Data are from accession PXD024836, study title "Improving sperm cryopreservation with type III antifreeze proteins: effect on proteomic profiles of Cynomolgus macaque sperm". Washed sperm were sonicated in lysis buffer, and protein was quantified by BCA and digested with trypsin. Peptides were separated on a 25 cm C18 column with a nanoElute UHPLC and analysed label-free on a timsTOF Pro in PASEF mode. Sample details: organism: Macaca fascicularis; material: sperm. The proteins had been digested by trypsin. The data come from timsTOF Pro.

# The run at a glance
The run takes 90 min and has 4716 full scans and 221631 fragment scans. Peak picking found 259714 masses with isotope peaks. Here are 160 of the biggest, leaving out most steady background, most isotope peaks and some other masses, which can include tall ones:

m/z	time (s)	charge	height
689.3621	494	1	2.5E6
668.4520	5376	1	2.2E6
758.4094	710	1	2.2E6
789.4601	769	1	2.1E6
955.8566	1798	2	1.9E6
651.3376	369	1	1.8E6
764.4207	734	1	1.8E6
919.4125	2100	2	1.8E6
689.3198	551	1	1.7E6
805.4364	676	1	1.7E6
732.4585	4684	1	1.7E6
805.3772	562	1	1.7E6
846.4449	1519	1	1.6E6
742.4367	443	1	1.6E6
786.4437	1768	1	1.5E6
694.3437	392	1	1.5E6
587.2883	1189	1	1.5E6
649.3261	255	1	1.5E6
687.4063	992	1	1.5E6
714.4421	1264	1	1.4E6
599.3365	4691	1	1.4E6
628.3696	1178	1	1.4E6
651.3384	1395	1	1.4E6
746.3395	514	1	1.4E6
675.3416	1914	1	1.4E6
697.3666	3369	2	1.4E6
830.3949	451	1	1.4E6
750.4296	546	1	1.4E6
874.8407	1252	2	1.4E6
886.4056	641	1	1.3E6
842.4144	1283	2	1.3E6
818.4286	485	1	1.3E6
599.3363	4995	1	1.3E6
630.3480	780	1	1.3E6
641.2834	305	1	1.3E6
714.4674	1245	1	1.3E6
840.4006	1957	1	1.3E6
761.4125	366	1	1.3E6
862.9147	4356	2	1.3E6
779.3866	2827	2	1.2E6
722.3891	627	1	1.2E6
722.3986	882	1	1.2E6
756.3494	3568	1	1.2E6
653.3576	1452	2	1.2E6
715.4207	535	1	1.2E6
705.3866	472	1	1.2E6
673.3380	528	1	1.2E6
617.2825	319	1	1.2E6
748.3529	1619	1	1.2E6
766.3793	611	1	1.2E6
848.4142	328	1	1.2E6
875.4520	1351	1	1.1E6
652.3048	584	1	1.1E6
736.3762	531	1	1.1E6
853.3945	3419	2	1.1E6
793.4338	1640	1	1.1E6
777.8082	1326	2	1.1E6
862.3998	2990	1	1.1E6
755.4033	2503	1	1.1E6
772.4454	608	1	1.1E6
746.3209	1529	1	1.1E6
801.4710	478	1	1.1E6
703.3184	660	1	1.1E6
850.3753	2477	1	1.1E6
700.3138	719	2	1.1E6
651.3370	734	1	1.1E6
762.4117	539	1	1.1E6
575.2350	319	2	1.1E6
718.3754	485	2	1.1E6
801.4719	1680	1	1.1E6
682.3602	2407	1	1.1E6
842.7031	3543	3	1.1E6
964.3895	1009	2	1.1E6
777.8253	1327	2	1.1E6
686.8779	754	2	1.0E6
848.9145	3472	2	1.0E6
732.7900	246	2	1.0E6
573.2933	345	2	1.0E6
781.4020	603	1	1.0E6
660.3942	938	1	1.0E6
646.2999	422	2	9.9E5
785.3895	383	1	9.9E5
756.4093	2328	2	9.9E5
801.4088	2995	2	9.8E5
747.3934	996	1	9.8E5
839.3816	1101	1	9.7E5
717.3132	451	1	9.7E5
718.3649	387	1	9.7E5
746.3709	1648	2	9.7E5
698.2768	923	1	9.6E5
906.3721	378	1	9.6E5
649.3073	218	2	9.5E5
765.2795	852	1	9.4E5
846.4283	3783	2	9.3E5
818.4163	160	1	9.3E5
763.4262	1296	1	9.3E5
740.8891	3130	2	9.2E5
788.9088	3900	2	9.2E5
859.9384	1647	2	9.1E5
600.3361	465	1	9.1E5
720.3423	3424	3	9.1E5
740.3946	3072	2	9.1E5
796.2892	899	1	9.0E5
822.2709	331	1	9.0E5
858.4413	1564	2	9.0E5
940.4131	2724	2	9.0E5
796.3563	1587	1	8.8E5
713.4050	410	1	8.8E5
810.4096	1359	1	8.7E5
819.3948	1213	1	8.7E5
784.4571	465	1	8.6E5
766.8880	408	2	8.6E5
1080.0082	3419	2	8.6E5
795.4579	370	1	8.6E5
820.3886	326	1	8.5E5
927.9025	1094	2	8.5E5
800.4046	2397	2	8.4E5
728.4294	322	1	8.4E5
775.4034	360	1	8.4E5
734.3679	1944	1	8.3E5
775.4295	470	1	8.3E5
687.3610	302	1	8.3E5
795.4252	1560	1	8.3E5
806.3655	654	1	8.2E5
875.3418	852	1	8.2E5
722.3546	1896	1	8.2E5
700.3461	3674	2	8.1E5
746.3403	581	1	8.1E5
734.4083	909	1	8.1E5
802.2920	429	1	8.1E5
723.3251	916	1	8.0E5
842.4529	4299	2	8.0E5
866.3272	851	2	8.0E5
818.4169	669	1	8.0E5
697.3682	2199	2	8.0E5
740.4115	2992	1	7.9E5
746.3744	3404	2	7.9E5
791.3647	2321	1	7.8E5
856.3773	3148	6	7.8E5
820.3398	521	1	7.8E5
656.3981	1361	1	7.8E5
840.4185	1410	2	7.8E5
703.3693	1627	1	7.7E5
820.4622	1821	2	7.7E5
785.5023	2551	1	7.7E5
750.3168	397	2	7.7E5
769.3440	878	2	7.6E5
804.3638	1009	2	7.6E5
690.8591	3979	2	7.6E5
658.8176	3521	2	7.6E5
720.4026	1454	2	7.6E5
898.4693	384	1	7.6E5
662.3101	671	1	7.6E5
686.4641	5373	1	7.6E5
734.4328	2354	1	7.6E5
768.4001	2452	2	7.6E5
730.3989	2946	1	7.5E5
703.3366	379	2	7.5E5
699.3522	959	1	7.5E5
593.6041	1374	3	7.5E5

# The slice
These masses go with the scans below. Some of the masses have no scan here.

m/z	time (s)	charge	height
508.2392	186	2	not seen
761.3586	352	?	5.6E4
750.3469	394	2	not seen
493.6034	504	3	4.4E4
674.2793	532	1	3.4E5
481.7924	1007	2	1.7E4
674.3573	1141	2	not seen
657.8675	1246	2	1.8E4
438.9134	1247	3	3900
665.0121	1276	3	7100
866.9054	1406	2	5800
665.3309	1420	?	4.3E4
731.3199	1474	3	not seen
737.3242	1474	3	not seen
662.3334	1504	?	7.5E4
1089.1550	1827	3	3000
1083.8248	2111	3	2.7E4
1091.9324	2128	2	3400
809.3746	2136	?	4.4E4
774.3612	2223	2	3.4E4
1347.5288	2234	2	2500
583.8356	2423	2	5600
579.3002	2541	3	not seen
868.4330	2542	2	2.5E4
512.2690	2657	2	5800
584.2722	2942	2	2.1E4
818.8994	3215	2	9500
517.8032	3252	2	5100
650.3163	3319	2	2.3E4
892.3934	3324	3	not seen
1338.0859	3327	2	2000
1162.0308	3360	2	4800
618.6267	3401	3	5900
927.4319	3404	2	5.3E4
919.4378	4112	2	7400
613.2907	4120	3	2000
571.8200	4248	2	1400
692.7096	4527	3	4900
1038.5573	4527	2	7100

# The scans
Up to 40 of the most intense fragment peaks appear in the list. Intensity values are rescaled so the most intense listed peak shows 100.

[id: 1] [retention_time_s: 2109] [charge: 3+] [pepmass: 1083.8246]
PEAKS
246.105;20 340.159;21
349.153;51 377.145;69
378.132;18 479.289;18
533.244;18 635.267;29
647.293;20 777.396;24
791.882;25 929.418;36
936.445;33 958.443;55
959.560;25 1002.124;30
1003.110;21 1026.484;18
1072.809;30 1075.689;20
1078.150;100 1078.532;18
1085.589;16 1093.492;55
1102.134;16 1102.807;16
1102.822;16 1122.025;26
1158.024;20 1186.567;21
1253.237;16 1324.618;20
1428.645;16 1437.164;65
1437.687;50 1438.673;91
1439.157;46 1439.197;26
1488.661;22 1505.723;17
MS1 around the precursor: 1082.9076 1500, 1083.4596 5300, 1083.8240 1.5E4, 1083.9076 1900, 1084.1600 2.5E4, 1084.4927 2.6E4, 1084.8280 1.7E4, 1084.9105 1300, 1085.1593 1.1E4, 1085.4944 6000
Likeliest peptide: SSAMPQNYQDSLGHEVIVNNQC[Carbamidomethyl]STNSLQK
Match probability: 90%
What each peak is: 246.105 -> b3; 340.159 -> int. PQN; 349.153 -> a4; 377.145 -> b4; 533.244 -> y9 2+; 647.293 -> y11 2+; 777.396 -> y7; 929.418 -> b17 2+; 1002.124 -> y26 3+; 1078.150 -> p-NH3 3+; 1122.025 -> y20 2+; 1324.618 -> y23 2+; 1428.645 -> y25-NH3 2+; 1437.164 -> y25 2+; 1505.723 -> y13

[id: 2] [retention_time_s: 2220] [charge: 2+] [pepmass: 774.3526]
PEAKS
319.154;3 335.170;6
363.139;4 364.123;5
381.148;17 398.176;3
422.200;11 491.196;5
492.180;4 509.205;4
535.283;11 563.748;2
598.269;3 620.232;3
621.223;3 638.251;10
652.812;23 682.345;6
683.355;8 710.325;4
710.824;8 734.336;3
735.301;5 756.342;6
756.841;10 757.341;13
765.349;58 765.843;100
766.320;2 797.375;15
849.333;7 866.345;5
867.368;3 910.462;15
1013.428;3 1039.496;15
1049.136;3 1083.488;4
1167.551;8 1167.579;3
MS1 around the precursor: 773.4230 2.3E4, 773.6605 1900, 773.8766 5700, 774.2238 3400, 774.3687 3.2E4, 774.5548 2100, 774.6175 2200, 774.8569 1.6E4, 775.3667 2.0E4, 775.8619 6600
Likeliest peptide: QDHQELDFISGMK
Match probability: 99%
What each peak is: 335.170 -> y3; 363.139 -> b3-H2O; 364.123 -> b3-NH3; 381.148 -> b3; 422.200 -> y4; 491.196 -> b4-H2O; 492.180 -> b4-NH3; 509.205 -> b4; 535.283 -> y5; 563.748 -> b9 2+; 598.269 -> b10-H2O 2+; 620.232 -> b5-H2O; 621.223 -> b5-NH3; 638.251 -> b5; 652.812 -> y11 2+; 682.345 -> y6; 710.325 -> y12 2+; 765.349 -> p-H2O 2+; 765.843 -> p-NH3 2+; 797.375 -> y7; 849.333 -> b7-NH3; 866.345 -> b7; 910.462 -> y8; 1013.428 -> b8; 1039.496 -> y9; 1167.579 -> y10

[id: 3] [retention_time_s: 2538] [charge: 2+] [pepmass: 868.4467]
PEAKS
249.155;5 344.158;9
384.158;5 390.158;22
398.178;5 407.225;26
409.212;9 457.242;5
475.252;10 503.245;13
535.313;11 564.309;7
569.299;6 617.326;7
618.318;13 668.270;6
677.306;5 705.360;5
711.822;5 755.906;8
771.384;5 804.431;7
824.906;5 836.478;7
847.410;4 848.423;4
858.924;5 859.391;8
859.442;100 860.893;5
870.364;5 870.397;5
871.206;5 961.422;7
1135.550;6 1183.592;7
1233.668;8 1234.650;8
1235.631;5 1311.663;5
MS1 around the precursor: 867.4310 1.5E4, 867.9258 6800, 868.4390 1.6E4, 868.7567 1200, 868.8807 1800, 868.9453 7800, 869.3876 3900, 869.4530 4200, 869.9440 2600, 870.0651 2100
Likeliest peptide: EPYIPHYTSLKPYK
Match probability: 90%
What each peak is: 390.158 -> b3; 398.178 -> int. PHY; 407.225 -> y3; 475.252 -> a4; 503.245 -> b4; 535.313 -> y4; 617.326 -> y10 2+; 705.360 -> b12-NH3 2+; 836.478 -> y7; 859.442 -> p-H2O 2+; 1233.668 -> y10; 1311.663 -> b11-H2O

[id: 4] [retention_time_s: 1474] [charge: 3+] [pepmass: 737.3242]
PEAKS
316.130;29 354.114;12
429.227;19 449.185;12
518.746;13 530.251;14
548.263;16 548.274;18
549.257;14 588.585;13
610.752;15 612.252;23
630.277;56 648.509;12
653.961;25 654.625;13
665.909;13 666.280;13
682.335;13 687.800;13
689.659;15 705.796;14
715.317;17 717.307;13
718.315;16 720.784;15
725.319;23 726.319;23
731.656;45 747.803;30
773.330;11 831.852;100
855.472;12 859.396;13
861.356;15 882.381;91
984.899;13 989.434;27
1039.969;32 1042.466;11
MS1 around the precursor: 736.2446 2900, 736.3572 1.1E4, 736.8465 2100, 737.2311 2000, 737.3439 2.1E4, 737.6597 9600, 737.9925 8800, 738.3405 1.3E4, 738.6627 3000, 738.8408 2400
Likeliest peptide: MTTLTPAYHAENYSPEDNR
Match probability: 90%
What each peak is: 316.130 -> b3-H2O; 530.251 -> b5-H2O; 548.274 -> b5; 630.277 -> y5; 666.280 -> y11 2+; 717.307 -> y6; 731.656 -> p-NH3 3+; 747.803 -> y12 2+; 831.852 -> y14 2+; 882.381 -> y15 2+; 989.434 -> y17 2+; 1039.969 -> y18 2+

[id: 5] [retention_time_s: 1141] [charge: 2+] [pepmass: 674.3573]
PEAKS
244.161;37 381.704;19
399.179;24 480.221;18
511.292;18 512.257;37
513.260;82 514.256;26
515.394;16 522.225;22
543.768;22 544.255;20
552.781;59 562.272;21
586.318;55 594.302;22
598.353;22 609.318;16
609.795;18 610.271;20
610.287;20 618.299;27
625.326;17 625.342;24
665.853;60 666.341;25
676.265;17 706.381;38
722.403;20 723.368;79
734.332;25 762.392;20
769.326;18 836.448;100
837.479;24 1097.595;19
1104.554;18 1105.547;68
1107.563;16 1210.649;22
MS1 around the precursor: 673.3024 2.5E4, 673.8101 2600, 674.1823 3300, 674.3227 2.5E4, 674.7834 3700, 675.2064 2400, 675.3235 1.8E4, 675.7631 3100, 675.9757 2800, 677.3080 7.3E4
Likeliest peptide: HNFIIHLNDPK
Match probability: 99%
What each peak is: 244.161 -> y2; 381.704 -> b6 2+; 399.179 -> b3; 512.257 -> b4; 543.768 -> b9-H2O 2+; 544.255 -> b9-NH3 2+; 552.781 -> b9 2+; 586.318 -> y5; 625.342 -> b5; 665.853 -> p-NH3 2+; 723.368 -> y6; 762.392 -> b6; 836.448 -> y7; 1104.554 -> b9; 1210.649 -> y10

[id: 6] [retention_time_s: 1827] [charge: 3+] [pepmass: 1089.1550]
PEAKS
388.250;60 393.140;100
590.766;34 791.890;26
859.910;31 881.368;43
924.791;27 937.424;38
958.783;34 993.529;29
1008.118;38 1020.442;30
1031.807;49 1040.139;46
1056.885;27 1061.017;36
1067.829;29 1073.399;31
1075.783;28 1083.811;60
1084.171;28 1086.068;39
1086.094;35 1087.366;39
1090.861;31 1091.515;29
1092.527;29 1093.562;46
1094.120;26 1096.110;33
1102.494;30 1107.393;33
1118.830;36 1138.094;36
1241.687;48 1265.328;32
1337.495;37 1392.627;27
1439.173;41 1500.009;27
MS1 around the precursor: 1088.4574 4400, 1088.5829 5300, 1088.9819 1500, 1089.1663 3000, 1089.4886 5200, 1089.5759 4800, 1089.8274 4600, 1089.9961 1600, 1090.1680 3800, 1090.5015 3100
Likeliest peptide: none found

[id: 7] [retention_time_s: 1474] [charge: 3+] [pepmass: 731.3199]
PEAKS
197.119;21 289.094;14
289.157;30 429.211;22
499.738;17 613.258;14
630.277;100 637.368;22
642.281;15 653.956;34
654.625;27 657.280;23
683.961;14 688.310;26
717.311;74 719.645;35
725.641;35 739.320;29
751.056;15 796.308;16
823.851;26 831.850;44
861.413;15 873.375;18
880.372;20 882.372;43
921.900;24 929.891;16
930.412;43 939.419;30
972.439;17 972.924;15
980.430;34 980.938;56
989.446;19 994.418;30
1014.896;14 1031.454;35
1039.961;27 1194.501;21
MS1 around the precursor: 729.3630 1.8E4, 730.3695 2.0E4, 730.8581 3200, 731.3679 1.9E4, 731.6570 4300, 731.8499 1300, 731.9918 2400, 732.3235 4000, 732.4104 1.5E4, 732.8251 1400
Likeliest peptide: not identified

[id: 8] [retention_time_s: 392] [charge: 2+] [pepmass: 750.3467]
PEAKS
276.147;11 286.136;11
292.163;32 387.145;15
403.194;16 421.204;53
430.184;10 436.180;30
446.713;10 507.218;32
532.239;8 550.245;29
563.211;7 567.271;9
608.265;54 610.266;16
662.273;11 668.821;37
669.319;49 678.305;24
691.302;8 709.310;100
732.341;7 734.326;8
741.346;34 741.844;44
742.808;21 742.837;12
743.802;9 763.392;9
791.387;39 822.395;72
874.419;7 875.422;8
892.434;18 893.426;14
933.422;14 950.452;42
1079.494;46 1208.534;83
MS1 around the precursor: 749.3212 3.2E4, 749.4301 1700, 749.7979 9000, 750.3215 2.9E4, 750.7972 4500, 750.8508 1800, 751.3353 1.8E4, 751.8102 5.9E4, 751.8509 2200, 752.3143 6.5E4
Likeliest peptide: YKEEQLTTAC[Carbamidomethyl]EK
Match probability: 99%
What each peak is: 292.163 -> b2; 387.145 -> int. EEQ; 403.194 -> b3-H2O; 421.204 -> b3; 436.180 -> y3; 507.218 -> y4; 532.239 -> b4-H2O; 550.245 -> b4; 608.265 -> y5; 668.821 -> y11 2+; 669.319 -> y11 2+ iso1; 678.305 -> b5; 691.302 -> y6-H2O; 709.310 -> y6; 741.346 -> p-H2O 2+; 741.844 -> p-H2O 2+ iso1; 763.392 -> a6; 791.387 -> b6; 822.395 -> y7; 874.419 -> b7-H2O; 875.422 -> b7-H2O iso1; 892.434 -> b7; 933.422 -> y8-NH3; 950.452 -> y8; 1079.494 -> y9; 1208.534 -> y10

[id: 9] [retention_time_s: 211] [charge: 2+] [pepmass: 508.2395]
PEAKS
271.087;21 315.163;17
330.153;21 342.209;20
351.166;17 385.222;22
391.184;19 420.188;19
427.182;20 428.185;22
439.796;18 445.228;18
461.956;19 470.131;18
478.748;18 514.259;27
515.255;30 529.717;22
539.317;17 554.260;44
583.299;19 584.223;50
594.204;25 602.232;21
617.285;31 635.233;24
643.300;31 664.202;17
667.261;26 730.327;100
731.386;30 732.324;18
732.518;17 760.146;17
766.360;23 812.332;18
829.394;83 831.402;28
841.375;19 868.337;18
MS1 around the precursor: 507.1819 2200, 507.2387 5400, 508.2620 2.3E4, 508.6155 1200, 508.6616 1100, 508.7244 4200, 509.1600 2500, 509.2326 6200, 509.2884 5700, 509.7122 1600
Likeliest peptide: WVSETHEK
Match probability: 98%
What each peak is: 514.259 -> y4; 643.300 -> y5; 730.327 -> y6; 829.394 -> y7

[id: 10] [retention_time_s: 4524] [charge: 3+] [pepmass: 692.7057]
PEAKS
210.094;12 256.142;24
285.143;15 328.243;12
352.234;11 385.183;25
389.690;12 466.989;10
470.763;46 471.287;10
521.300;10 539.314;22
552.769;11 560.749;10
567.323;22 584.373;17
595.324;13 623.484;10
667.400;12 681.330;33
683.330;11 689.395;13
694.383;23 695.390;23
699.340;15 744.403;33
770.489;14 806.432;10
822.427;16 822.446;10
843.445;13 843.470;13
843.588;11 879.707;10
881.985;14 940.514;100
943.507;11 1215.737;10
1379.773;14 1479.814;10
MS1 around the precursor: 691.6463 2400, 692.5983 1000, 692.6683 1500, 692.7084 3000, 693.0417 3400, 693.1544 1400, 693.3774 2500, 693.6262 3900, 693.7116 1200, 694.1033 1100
Likeliest peptide: NSIPWTPLVQPVC[Carbamidomethyl]LPNIK
Match probability: 90%
What each peak is: 385.183 -> int. PWT; 470.763 -> y8 2+; 471.287 -> y4; 584.373 -> y5; 681.330 -> b6-H2O; 689.395 -> y12 2+; 694.383 -> int. PWTPLV; 699.340 -> b6; 744.403 -> y6; 843.470 -> y7; 940.514 -> y8

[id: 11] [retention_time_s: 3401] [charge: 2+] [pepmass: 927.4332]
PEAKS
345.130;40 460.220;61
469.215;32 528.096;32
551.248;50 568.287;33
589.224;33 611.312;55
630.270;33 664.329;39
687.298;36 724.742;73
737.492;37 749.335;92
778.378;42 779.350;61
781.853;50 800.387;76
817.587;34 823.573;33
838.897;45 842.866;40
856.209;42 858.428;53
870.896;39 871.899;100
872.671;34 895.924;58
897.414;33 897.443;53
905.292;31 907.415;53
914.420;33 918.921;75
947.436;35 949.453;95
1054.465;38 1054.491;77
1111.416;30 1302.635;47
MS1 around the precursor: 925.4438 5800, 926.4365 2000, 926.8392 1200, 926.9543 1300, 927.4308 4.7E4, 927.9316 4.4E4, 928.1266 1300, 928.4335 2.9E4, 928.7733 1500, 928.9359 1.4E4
Likeliest peptide: LWGTQDVFQDIQEM[Oxidation]K
Match probability: 99%
What each peak is: 551.248 -> y4; 568.287 -> b5-H2O; 664.329 -> y5; 749.335 -> y12 2+; 779.350 -> y6; 800.387 -> b7; 838.897 -> y14-CH4SO 2+; 870.896 -> y14 2+; 907.415 -> y7; 918.921 -> p-NH3 2+; 1054.491 -> y8

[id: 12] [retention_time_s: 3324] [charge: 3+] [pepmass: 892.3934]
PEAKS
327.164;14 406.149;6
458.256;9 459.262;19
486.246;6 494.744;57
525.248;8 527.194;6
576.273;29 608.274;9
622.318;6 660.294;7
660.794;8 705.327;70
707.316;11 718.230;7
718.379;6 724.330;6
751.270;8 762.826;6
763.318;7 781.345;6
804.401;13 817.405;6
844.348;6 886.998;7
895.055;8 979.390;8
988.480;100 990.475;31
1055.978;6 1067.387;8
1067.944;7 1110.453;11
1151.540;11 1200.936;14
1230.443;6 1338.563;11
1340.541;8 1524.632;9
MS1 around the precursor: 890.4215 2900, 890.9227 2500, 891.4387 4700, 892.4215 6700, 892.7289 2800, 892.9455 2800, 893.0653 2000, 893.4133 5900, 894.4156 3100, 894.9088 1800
Likeliest peptide: GSSLIYC[Carbamidomethyl]EANNEWYPSVPSC[Carbamidomethyl]VSR
Match probability: 90%
What each peak is: 327.164 -> b4-H2O; 458.256 -> b5; 494.744 -> y9 2+; 576.273 -> y10 2+; 608.274 -> y5; 660.794 -> y11-NH3 2+; 705.327 -> y6; 781.345 -> b7; 804.401 -> y7; 988.480 -> y9; 1151.540 -> y10; 1338.563 -> b12; 1524.632 -> b13

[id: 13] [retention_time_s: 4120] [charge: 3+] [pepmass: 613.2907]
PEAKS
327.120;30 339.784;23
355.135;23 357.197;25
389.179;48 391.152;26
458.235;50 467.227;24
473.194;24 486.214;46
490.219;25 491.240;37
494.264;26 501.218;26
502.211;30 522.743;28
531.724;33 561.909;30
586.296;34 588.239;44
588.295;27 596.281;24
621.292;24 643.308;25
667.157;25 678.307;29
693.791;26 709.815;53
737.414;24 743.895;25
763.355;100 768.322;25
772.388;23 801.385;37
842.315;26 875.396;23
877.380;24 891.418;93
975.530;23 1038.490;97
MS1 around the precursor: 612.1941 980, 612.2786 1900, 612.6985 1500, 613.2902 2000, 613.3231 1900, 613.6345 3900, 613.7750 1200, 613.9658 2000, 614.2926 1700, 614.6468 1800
Against scan 11, the neutral mass is about 16.00 Da lighter. Shifted by that mass: scan 11's y6 to 763.355, y7 to 891.418, y8 to 1038.490.
Likeliest peptide: LWGTQDVFQDIQEMK
Match probability: 85%
What each peak is: 357.197 -> b3; 389.179 -> y3-H2O; 458.235 -> b4; 486.214 -> int. DIQE; 586.296 -> b5; 763.355 -> y6; 891.418 -> y7; 1038.490 -> y8

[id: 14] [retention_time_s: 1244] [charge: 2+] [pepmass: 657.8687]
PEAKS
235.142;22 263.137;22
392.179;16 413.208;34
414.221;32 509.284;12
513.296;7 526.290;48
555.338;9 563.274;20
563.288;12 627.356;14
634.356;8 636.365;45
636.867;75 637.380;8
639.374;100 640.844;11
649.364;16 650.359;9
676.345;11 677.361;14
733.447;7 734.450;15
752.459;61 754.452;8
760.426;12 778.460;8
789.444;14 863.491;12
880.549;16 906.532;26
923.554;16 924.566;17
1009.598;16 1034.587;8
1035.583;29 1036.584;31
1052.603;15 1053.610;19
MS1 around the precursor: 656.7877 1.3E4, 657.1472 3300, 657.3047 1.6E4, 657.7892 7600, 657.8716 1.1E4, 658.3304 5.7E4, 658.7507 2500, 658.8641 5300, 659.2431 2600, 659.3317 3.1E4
Likeliest peptide: YVEK[Carbamyl]IIIHEK
Match probability: 90%
What each peak is: 235.142 -> a2; 263.137 -> b2; 392.179 -> b3; 413.208 -> y3; 513.296 -> int. VEK[Carbamyl]I; 526.290 -> y4; 563.288 -> b4; 639.374 -> y5; 649.364 -> p-NH3 2+; 734.450 -> y6-H2O; 752.459 -> y6; 789.444 -> b6; 906.532 -> y7-NH3; 923.554 -> y7; 1034.587 -> y8-H2O; 1035.583 -> y8-NH3; 1036.584 -> y8-NH3 iso1; 1052.603 -> y8; 1053.610 -> y8 iso1

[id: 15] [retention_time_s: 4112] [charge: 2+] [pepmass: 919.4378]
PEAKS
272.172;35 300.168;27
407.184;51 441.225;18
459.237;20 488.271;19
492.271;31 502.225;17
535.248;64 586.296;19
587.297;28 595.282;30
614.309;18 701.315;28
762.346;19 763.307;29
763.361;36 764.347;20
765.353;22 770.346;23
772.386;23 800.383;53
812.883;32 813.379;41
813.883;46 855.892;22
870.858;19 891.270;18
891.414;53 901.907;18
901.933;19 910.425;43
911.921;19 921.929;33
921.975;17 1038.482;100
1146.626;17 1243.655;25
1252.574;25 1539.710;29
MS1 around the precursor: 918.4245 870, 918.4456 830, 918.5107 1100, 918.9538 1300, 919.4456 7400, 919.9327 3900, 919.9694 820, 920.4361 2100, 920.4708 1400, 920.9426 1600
The same neutral mass as scan 13, at another charge and at about the same time. Shared peaks include that scan's b5, y6, y7 and y8.
Likeliest peptide: LWGTQDVFQDIQEMK
Match probability: 99%
What each peak is: 272.172 -> a2; 300.168 -> b2; 502.225 -> int. IQEM; 535.248 -> y4; 586.296 -> b5; 701.315 -> b6; 763.361 -> y6; 772.386 -> a7; 800.383 -> b7; 891.414 -> y7; 910.425 -> p-H2O 2+; 1038.482 -> y8; 1252.574 -> y10

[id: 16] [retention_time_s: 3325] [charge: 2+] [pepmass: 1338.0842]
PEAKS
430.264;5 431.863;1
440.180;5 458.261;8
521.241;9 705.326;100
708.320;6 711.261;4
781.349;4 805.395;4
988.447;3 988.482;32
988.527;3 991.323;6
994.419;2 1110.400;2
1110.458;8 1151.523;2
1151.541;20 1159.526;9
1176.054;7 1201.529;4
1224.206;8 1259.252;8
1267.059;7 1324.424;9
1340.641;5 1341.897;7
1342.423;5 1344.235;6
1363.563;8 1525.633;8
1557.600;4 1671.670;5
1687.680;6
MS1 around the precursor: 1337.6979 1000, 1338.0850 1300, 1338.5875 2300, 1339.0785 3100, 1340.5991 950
Same neutral mass as scan 12, at another charge and at about the same time. Shared peaks include that scan's b5, b7, y6, y9 and y10.
Likeliest peptide: GSSLIYC[Carbamidomethyl]EANNEWYPSVPSC[Carbamidomethyl]VSR
Match probability: 90%
What each peak is: 430.264 -> a5; 458.261 -> b5; 521.241 -> y4; 705.326 -> y6; 781.349 -> b7; 988.482 -> y9; 1151.541 -> y10; 1687.680 -> b14

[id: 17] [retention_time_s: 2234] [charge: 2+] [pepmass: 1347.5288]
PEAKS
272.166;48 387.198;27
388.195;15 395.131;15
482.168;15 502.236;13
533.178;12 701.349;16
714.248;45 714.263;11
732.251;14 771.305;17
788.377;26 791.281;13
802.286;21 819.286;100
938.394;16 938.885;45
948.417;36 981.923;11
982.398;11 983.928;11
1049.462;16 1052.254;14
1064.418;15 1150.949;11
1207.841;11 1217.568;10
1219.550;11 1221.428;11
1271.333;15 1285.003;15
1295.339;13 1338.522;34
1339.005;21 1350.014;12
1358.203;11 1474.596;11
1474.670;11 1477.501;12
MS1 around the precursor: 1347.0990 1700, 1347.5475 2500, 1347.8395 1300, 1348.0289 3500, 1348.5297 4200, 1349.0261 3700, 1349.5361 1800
Likeliest peptide: C[Pyro-carbamidomethyl]PPGSSYSPC[Carbamidomethyl]GSPC[Carbamidomethyl]PATC[Carbamidomethyl]SSLNDPR
Match probability: 35%
What each peak is: 272.166 -> y2; 387.198 -> y3; 395.131 -> b4; 482.168 -> b5; 701.349 -> y6; 714.248 -> b7-H2O; 732.251 -> b7; 788.377 -> y7; 819.286 -> b8; 938.394 -> y17 2+; 948.417 -> y8; 981.923 -> y18 2+; 1049.462 -> y9; 1217.568 -> y11; 1338.522 -> p-H2O 2+; 1339.005 -> p-NH3 2+; 1474.670 -> y13; 1477.501 -> b14

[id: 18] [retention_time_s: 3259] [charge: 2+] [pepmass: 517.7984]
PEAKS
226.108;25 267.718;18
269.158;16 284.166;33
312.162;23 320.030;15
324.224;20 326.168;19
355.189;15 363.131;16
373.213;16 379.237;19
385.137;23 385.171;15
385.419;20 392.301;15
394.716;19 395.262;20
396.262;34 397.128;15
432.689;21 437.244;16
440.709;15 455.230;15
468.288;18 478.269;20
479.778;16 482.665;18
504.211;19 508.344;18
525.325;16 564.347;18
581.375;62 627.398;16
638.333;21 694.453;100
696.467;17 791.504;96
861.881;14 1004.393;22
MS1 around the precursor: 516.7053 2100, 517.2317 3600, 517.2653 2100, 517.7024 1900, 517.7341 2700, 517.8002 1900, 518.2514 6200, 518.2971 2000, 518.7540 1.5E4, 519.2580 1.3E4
Likeliest peptide: DGAPLIAIHK
Match probability: 99%
What each peak is: 284.166 -> y2; 324.224 -> int. PLI; 395.262 -> int. APLI; 396.262 -> y7 2+; 468.288 -> y4; 508.344 -> int. PLIAI; 564.347 -> y5-NH3; 581.375 -> y5; 638.333 -> b7; 694.453 -> y6; 791.504 -> y7

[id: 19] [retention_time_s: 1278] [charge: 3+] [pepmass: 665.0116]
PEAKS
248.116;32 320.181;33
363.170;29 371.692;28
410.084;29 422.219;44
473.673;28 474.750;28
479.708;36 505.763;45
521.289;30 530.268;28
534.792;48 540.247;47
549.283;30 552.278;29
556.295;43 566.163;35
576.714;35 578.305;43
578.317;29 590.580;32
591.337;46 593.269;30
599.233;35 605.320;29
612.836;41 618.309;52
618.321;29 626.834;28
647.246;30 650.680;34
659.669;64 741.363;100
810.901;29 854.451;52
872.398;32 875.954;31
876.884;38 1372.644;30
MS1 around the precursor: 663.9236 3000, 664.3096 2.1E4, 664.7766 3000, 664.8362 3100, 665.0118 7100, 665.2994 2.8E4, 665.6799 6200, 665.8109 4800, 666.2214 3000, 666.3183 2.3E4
Likeliest peptide: K[Carbamyl]AHLKPYEEIYGVSSTK
Match probability: 20%
Also possible: KAHLK[Carbamyl]PYEEIYGVSSTK (10%); [Carbamyl]-KAHLKPYEEIYGVSSTK (5%)
What each peak is for the first candidate: 363.170 -> b3-NH3; 422.219 -> y4; 505.763 -> b8 2+; 521.289 -> y5; 578.317 -> y6; 618.321 -> b10-NH3 2+; 626.834 -> b10 2+; 741.363 -> y7; 854.451 -> y8; 875.954 -> y15 2+; 1372.644 -> y12

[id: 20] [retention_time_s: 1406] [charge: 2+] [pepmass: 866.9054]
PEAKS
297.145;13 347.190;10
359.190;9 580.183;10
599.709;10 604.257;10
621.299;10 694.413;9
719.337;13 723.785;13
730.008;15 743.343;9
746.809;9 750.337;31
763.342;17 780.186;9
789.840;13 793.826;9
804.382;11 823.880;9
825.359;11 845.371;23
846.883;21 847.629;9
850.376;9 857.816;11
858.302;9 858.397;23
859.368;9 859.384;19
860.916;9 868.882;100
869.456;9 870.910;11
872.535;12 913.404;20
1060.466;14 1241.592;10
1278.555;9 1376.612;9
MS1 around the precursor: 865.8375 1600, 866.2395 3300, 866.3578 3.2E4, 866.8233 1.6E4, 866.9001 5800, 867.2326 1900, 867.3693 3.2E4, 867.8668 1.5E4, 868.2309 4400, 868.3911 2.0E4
Likeliest peptide: KTEVSQFYEQMQSK
Match probability: 90%
What each peak is: 359.190 -> b3; 621.299 -> y5; 743.343 -> y12-H2O 2+; 750.337 -> y6; 858.397 -> p-NH3 2+; 913.404 -> y7; 1060.466 -> y8

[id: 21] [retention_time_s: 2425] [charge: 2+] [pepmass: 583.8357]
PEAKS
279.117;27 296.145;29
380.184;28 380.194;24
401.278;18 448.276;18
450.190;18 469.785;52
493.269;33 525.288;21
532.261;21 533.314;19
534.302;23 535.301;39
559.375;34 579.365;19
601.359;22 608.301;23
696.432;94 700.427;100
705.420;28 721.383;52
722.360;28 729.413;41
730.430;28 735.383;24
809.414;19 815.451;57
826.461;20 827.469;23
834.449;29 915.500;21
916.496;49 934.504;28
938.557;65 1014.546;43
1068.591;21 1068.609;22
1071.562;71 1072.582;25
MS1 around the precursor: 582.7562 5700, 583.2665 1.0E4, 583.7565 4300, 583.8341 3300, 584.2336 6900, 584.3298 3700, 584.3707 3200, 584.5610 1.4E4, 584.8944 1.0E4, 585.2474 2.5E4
Likeliest peptide: VELEHILVSK
Match probability: 99%
What each peak is: 469.785 -> y8 2+; 493.269 -> int. LEHI; 534.302 -> y9 2+; 559.375 -> y5; 608.301 -> b5; 696.432 -> y6; 721.383 -> b6; 938.557 -> y8

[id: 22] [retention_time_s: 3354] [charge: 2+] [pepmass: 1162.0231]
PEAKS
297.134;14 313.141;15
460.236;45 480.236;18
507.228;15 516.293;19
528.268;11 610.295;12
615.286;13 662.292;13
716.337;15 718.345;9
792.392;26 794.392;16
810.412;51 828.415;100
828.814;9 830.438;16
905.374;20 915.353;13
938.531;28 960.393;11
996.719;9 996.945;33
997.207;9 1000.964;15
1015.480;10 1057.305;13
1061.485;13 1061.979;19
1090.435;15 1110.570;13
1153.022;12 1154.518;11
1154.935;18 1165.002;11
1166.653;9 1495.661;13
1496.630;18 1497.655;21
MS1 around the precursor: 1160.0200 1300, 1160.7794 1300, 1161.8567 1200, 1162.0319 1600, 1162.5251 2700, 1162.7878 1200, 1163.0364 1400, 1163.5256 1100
Likeliest peptide: TTQPWTIPANEAVC[Carbamidomethyl]YMPESK
Match probability: 30%
What each peak is: 460.236 -> y4; 810.412 -> b7-H2O; 828.415 -> b7; 996.945 -> y17 2+; 1110.570 -> b10; 1153.022 -> p-H2O 2+; 1495.661 -> y13

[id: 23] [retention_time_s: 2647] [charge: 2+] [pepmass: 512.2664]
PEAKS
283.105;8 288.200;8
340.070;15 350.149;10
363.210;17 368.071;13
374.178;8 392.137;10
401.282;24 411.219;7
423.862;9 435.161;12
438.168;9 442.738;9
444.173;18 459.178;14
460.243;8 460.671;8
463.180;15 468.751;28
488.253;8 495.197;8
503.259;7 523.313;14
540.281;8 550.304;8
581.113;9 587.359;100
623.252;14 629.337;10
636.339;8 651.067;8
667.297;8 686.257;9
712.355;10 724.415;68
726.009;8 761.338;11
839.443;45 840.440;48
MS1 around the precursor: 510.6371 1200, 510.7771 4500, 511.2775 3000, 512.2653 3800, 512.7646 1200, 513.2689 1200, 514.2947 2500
Likeliest peptide: SPDHWILR
Match probability: 99%
What each peak is: 288.200 -> y2; 401.282 -> y3; 411.219 -> y6-H2O 2+; 468.751 -> y7 2+; 503.259 -> p-H2O 2+; 550.304 -> int. HWIL; 587.359 -> y4; 623.252 -> b5; 724.415 -> y5; 839.443 -> y6; 840.440 -> y6 iso1

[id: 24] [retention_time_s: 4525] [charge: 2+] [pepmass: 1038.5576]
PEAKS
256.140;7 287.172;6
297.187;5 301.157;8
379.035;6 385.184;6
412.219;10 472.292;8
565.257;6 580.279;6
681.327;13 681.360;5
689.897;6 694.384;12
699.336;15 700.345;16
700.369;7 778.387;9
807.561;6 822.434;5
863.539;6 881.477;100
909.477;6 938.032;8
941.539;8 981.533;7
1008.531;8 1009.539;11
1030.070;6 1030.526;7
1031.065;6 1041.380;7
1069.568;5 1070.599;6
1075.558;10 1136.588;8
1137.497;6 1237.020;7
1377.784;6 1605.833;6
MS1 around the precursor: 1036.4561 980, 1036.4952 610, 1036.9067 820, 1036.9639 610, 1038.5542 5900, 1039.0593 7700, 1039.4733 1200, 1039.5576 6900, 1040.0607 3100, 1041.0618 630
Likeliest peptide: NSIPWTPLVQPVC[Carbamidomethyl]LPNIK
Match probability: 90%
What each peak is: 287.172 -> a3; 385.184 -> int. PWT; 412.219 -> b4; 580.279 -> b5-H2O; 681.327 -> b6-H2O; 694.384 -> int. PWTPLV; 699.336 -> b6; 778.387 -> b7-H2O; 881.477 -> y15 2+; 909.477 -> b8; 938.032 -> y16 2+; 981.533 -> y17 2+; 1008.531 -> b9; 1030.070 -> p-NH3 2+; 1136.588 -> b10; 1377.784 -> y12; 1605.833 -> b14

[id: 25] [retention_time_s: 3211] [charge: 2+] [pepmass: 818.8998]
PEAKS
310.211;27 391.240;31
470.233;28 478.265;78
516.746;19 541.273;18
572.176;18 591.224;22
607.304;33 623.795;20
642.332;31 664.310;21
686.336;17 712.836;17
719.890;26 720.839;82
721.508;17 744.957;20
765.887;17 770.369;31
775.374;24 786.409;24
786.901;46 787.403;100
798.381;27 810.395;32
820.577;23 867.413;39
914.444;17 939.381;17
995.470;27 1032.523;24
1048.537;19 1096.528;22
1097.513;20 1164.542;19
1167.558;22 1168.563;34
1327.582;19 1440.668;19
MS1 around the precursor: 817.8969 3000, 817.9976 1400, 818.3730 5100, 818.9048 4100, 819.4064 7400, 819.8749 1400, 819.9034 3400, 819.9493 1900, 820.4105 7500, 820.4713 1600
Likeliest peptide: PVIC[Carbamidomethyl]ATQM[Oxidation]LESMIK
Match probability: 99%
What each peak is: 310.211 -> b3; 391.240 -> y3; 470.233 -> b4; 478.265 -> y4; 541.273 -> b5; 607.304 -> y5; 642.332 -> b6; 664.310 -> y11 2+; 720.839 -> y12 2+; 770.369 -> y13 2+; 786.901 -> p-CH4SO 2+; 810.395 -> p-NH3 2+; 867.413 -> y7; 995.470 -> y8; 1032.523 -> y9-CH4SO; 1096.528 -> y9; 1167.558 -> y10; 1327.582 -> y11; 1440.668 -> y12

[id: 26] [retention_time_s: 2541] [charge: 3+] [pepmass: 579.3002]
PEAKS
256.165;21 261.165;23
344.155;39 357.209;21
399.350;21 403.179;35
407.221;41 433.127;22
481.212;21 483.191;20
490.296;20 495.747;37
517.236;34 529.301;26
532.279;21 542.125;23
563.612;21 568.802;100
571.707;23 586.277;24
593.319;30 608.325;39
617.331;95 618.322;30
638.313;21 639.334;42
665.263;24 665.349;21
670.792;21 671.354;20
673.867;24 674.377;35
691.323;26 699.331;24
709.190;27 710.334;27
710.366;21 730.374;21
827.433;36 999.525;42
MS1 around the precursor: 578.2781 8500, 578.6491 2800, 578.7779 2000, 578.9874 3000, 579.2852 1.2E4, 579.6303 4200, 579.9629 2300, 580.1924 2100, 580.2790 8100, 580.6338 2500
Likeliest peptide: EPYIPHYTSLKPYK
Match probability: 90%
What each peak is: 407.221 -> y3; 568.802 -> y9 2+; 608.325 -> y10-H2O 2+; 617.331 -> y10 2+; 665.349 -> b11 2+; 673.867 -> y11 2+; 999.525 -> y8

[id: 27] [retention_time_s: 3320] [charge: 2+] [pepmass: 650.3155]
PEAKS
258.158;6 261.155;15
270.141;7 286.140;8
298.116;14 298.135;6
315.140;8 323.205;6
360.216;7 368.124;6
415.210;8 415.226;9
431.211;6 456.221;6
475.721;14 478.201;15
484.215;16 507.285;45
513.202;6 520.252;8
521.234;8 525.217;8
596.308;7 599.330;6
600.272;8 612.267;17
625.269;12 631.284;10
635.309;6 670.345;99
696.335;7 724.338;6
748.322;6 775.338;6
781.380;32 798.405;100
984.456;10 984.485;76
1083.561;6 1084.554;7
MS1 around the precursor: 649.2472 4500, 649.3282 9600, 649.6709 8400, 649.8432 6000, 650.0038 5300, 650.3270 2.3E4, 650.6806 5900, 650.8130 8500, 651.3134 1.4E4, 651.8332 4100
Likeliest peptide: ESVWQYFVNK
Match probability: 99%
What each peak is: 261.155 -> y2; 298.135 -> b3-H2O; 315.140 -> int. WQ; 360.216 -> y3; 478.201 -> int. WQY; 484.215 -> b4-H2O; 507.285 -> y4; 612.267 -> b5-H2O; 625.269 -> int. WQYF; 670.345 -> y5; 775.338 -> b6-H2O; 781.380 -> y6-NH3; 798.405 -> y6; 984.485 -> y7; 1083.561 -> y8

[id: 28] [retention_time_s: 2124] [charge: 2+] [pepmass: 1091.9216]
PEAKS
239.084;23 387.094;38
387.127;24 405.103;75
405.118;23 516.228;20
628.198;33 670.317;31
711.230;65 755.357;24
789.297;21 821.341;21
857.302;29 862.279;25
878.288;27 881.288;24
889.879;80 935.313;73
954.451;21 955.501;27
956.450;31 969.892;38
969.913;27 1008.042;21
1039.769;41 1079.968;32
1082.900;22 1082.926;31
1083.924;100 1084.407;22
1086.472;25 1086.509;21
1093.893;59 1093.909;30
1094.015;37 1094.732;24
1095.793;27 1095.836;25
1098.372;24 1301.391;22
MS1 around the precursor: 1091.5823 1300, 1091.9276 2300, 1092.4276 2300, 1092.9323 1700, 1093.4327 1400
Likeliest peptide: EDC[Carbamidomethyl]PGSTMGYMAQSTQYEK
Match probability: 75%
What each peak is: 387.094 -> b3-H2O; 405.103 -> b3; 628.198 -> b6-H2O; 755.357 -> y6; 878.288 -> b8; 889.879 -> y16 2+; 935.313 -> b9; 954.451 -> y8; 969.913 -> y17 2+; 1082.926 -> p-H2O 2+; 1098.372 -> b10

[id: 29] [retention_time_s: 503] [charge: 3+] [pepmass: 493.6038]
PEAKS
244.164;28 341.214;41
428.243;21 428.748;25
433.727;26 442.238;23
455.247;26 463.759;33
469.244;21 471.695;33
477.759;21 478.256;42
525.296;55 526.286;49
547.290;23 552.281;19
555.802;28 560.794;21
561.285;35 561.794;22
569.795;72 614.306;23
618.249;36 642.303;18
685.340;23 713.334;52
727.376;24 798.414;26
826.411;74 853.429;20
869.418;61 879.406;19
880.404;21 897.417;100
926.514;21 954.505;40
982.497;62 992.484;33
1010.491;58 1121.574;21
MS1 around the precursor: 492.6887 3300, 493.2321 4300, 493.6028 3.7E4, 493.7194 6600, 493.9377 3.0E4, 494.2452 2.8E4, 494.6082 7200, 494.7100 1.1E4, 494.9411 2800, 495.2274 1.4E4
Likeliest peptide: KLC[Carbamidomethyl]DRPLAPSPPK
Match probability: 90%
What each peak is: 244.164 -> y2; 341.214 -> y3; 428.243 -> y4; 433.727 -> b7-NH3 2+; 442.238 -> b7 2+; 469.244 -> b8-NH3 2+; 477.759 -> b8 2+; 525.296 -> y5; 526.286 -> b9 2+; 560.794 -> b10-H2O 2+; 561.285 -> b10-NH3 2+; 569.795 -> b10 2+; 926.514 -> a8; 954.505 -> b8; 1121.574 -> b10-NH3

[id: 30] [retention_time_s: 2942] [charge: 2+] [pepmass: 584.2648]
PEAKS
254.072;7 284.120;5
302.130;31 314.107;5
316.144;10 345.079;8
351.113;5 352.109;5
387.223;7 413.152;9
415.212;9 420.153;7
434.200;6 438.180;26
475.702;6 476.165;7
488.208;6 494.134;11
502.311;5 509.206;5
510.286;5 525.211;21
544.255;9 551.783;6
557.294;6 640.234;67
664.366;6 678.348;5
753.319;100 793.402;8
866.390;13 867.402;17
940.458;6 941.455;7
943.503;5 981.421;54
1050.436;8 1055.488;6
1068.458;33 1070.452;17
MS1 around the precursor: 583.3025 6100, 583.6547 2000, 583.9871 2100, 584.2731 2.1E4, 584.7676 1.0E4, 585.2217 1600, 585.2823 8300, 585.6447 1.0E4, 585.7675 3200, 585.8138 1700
Likeliest peptide: VSDLIDSC[Carbamidomethyl]MK
Match probability: 99%
What each peak is: 284.120 -> b3-H2O; 302.130 -> b3; 316.144 -> int. SDL; 415.212 -> b4; 438.180 -> y3; 494.134 -> int. DSC[Carbamidomethyl]M; 510.286 -> b5-H2O; 525.211 -> y4; 640.234 -> y5; 753.319 -> y6; 866.390 -> y7; 981.421 -> y8; 1050.436 -> y9-H2O; 1068.458 -> y9

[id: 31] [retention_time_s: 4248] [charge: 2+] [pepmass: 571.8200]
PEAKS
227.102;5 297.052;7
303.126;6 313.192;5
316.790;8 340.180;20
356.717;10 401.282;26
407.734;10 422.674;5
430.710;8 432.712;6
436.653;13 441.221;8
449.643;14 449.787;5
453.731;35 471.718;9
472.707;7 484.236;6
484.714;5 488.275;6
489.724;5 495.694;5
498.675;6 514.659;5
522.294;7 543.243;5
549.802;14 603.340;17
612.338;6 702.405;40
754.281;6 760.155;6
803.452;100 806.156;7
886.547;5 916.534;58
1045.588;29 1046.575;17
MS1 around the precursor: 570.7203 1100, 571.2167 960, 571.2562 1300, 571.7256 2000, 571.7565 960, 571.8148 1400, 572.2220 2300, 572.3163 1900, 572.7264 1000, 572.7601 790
Likeliest peptide: PEITVSDILR
Match probability: 99%
What each peak is: 227.102 -> b2; 340.180 -> b3; 401.282 -> y3; 603.340 -> y5; 702.405 -> y6; 803.452 -> y7; 916.534 -> y8

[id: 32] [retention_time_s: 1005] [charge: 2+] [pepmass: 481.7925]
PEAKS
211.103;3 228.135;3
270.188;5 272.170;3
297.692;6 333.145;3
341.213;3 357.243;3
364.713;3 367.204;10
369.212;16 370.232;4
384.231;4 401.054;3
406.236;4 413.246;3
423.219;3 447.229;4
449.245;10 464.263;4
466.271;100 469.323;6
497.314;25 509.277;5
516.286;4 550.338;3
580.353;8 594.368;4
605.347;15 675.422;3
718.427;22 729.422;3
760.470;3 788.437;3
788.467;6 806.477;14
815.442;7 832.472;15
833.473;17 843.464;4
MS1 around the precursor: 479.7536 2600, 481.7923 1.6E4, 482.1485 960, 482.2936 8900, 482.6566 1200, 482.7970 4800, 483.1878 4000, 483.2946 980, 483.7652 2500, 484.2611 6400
Likeliest peptide: LNIRPPPR
Match probability: 99%
What each peak is: 211.103 -> b2-NH3; 228.135 -> b2; 270.188 -> int. IR; 272.170 -> y2; 297.692 -> b5 2+; 341.213 -> b3; 384.231 -> int. NIR; 449.245 -> y4-NH3; 466.271 -> y4; 469.323 -> a4; 497.314 -> b4; 594.368 -> b5; 605.347 -> y5-NH3; 718.427 -> y6-NH3; 788.467 -> b7; 832.472 -> y7-NH3

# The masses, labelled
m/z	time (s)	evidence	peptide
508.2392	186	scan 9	WVSETHEK
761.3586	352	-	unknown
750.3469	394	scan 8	YKEEQLTTAC[Carbamidomethyl]EK
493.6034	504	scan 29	KLC[Carbamidomethyl]DRPLAPSPPK
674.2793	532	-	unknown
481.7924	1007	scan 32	LNIRPPPR
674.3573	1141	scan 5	HNFIIHLNDPK
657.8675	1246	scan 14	YVEK[Carbamyl]IIIHEK
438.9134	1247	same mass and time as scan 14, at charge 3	YVEK[Carbamyl]IIIHEK
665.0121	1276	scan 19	K[Carbamyl]AHLKPYEEIYGVSSTK (only a guess)
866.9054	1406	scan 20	KTEVSQFYEQMQSK
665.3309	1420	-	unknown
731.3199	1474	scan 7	unknown
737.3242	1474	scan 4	MTTLTPAYHAENYSPEDNR
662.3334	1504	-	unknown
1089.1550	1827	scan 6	unknown
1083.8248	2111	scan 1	SSAMPQNYQDSLGHEVIVNNQC[Carbamidomethyl]STNSLQK
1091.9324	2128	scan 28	EDC[Carbamidomethyl]PGSTMGYMAQSTQYEK (uncertain)
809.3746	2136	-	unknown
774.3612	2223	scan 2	QDHQELDFISGMK
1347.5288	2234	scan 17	C[Pyro-carbamidomethyl]PPGSSYSPC[Carbamidomethyl]GSPC[Carbamidomethyl]PATC[Carbamidomethyl]SSLNDPR (only a guess)
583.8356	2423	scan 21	VELEHILVSK
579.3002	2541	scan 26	EPYIPHYTSLKPYK
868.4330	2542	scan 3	EPYIPHYTSLKPYK
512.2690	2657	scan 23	SPDHWILR
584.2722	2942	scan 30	VSDLIDSC[Carbamidomethyl]MK
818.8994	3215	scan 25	PVIC[Carbamidomethyl]ATQM[Oxidation]LESMIK
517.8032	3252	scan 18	DGAPLIAIHK
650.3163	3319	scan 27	ESVWQYFVNK
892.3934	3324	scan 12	GSSLIYC[Carbamidomethyl]EANNEWYPSVPSC[Carbamidomethyl]VSR
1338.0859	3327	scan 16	GSSLIYC[Carbamidomethyl]EANNEWYPSVPSC[Carbamidomethyl]VSR
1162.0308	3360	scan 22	TTQPWTIPANEAVC[Carbamidomethyl]YMPESK (only a guess)
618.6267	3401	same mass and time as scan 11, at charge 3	LWGTQDVFQDIQEM[Oxidation]K
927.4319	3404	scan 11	LWGTQDVFQDIQEM[Oxidation]K
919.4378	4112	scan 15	LWGTQDVFQDIQEMK
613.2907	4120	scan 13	LWGTQDVFQDIQEMK
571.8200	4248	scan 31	PEITVSDILR
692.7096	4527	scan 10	NSIPWTPLVQPVC[Carbamidomethyl]LPNIK
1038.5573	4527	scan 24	NSIPWTPLVQPVC[Carbamidomethyl]LPNIK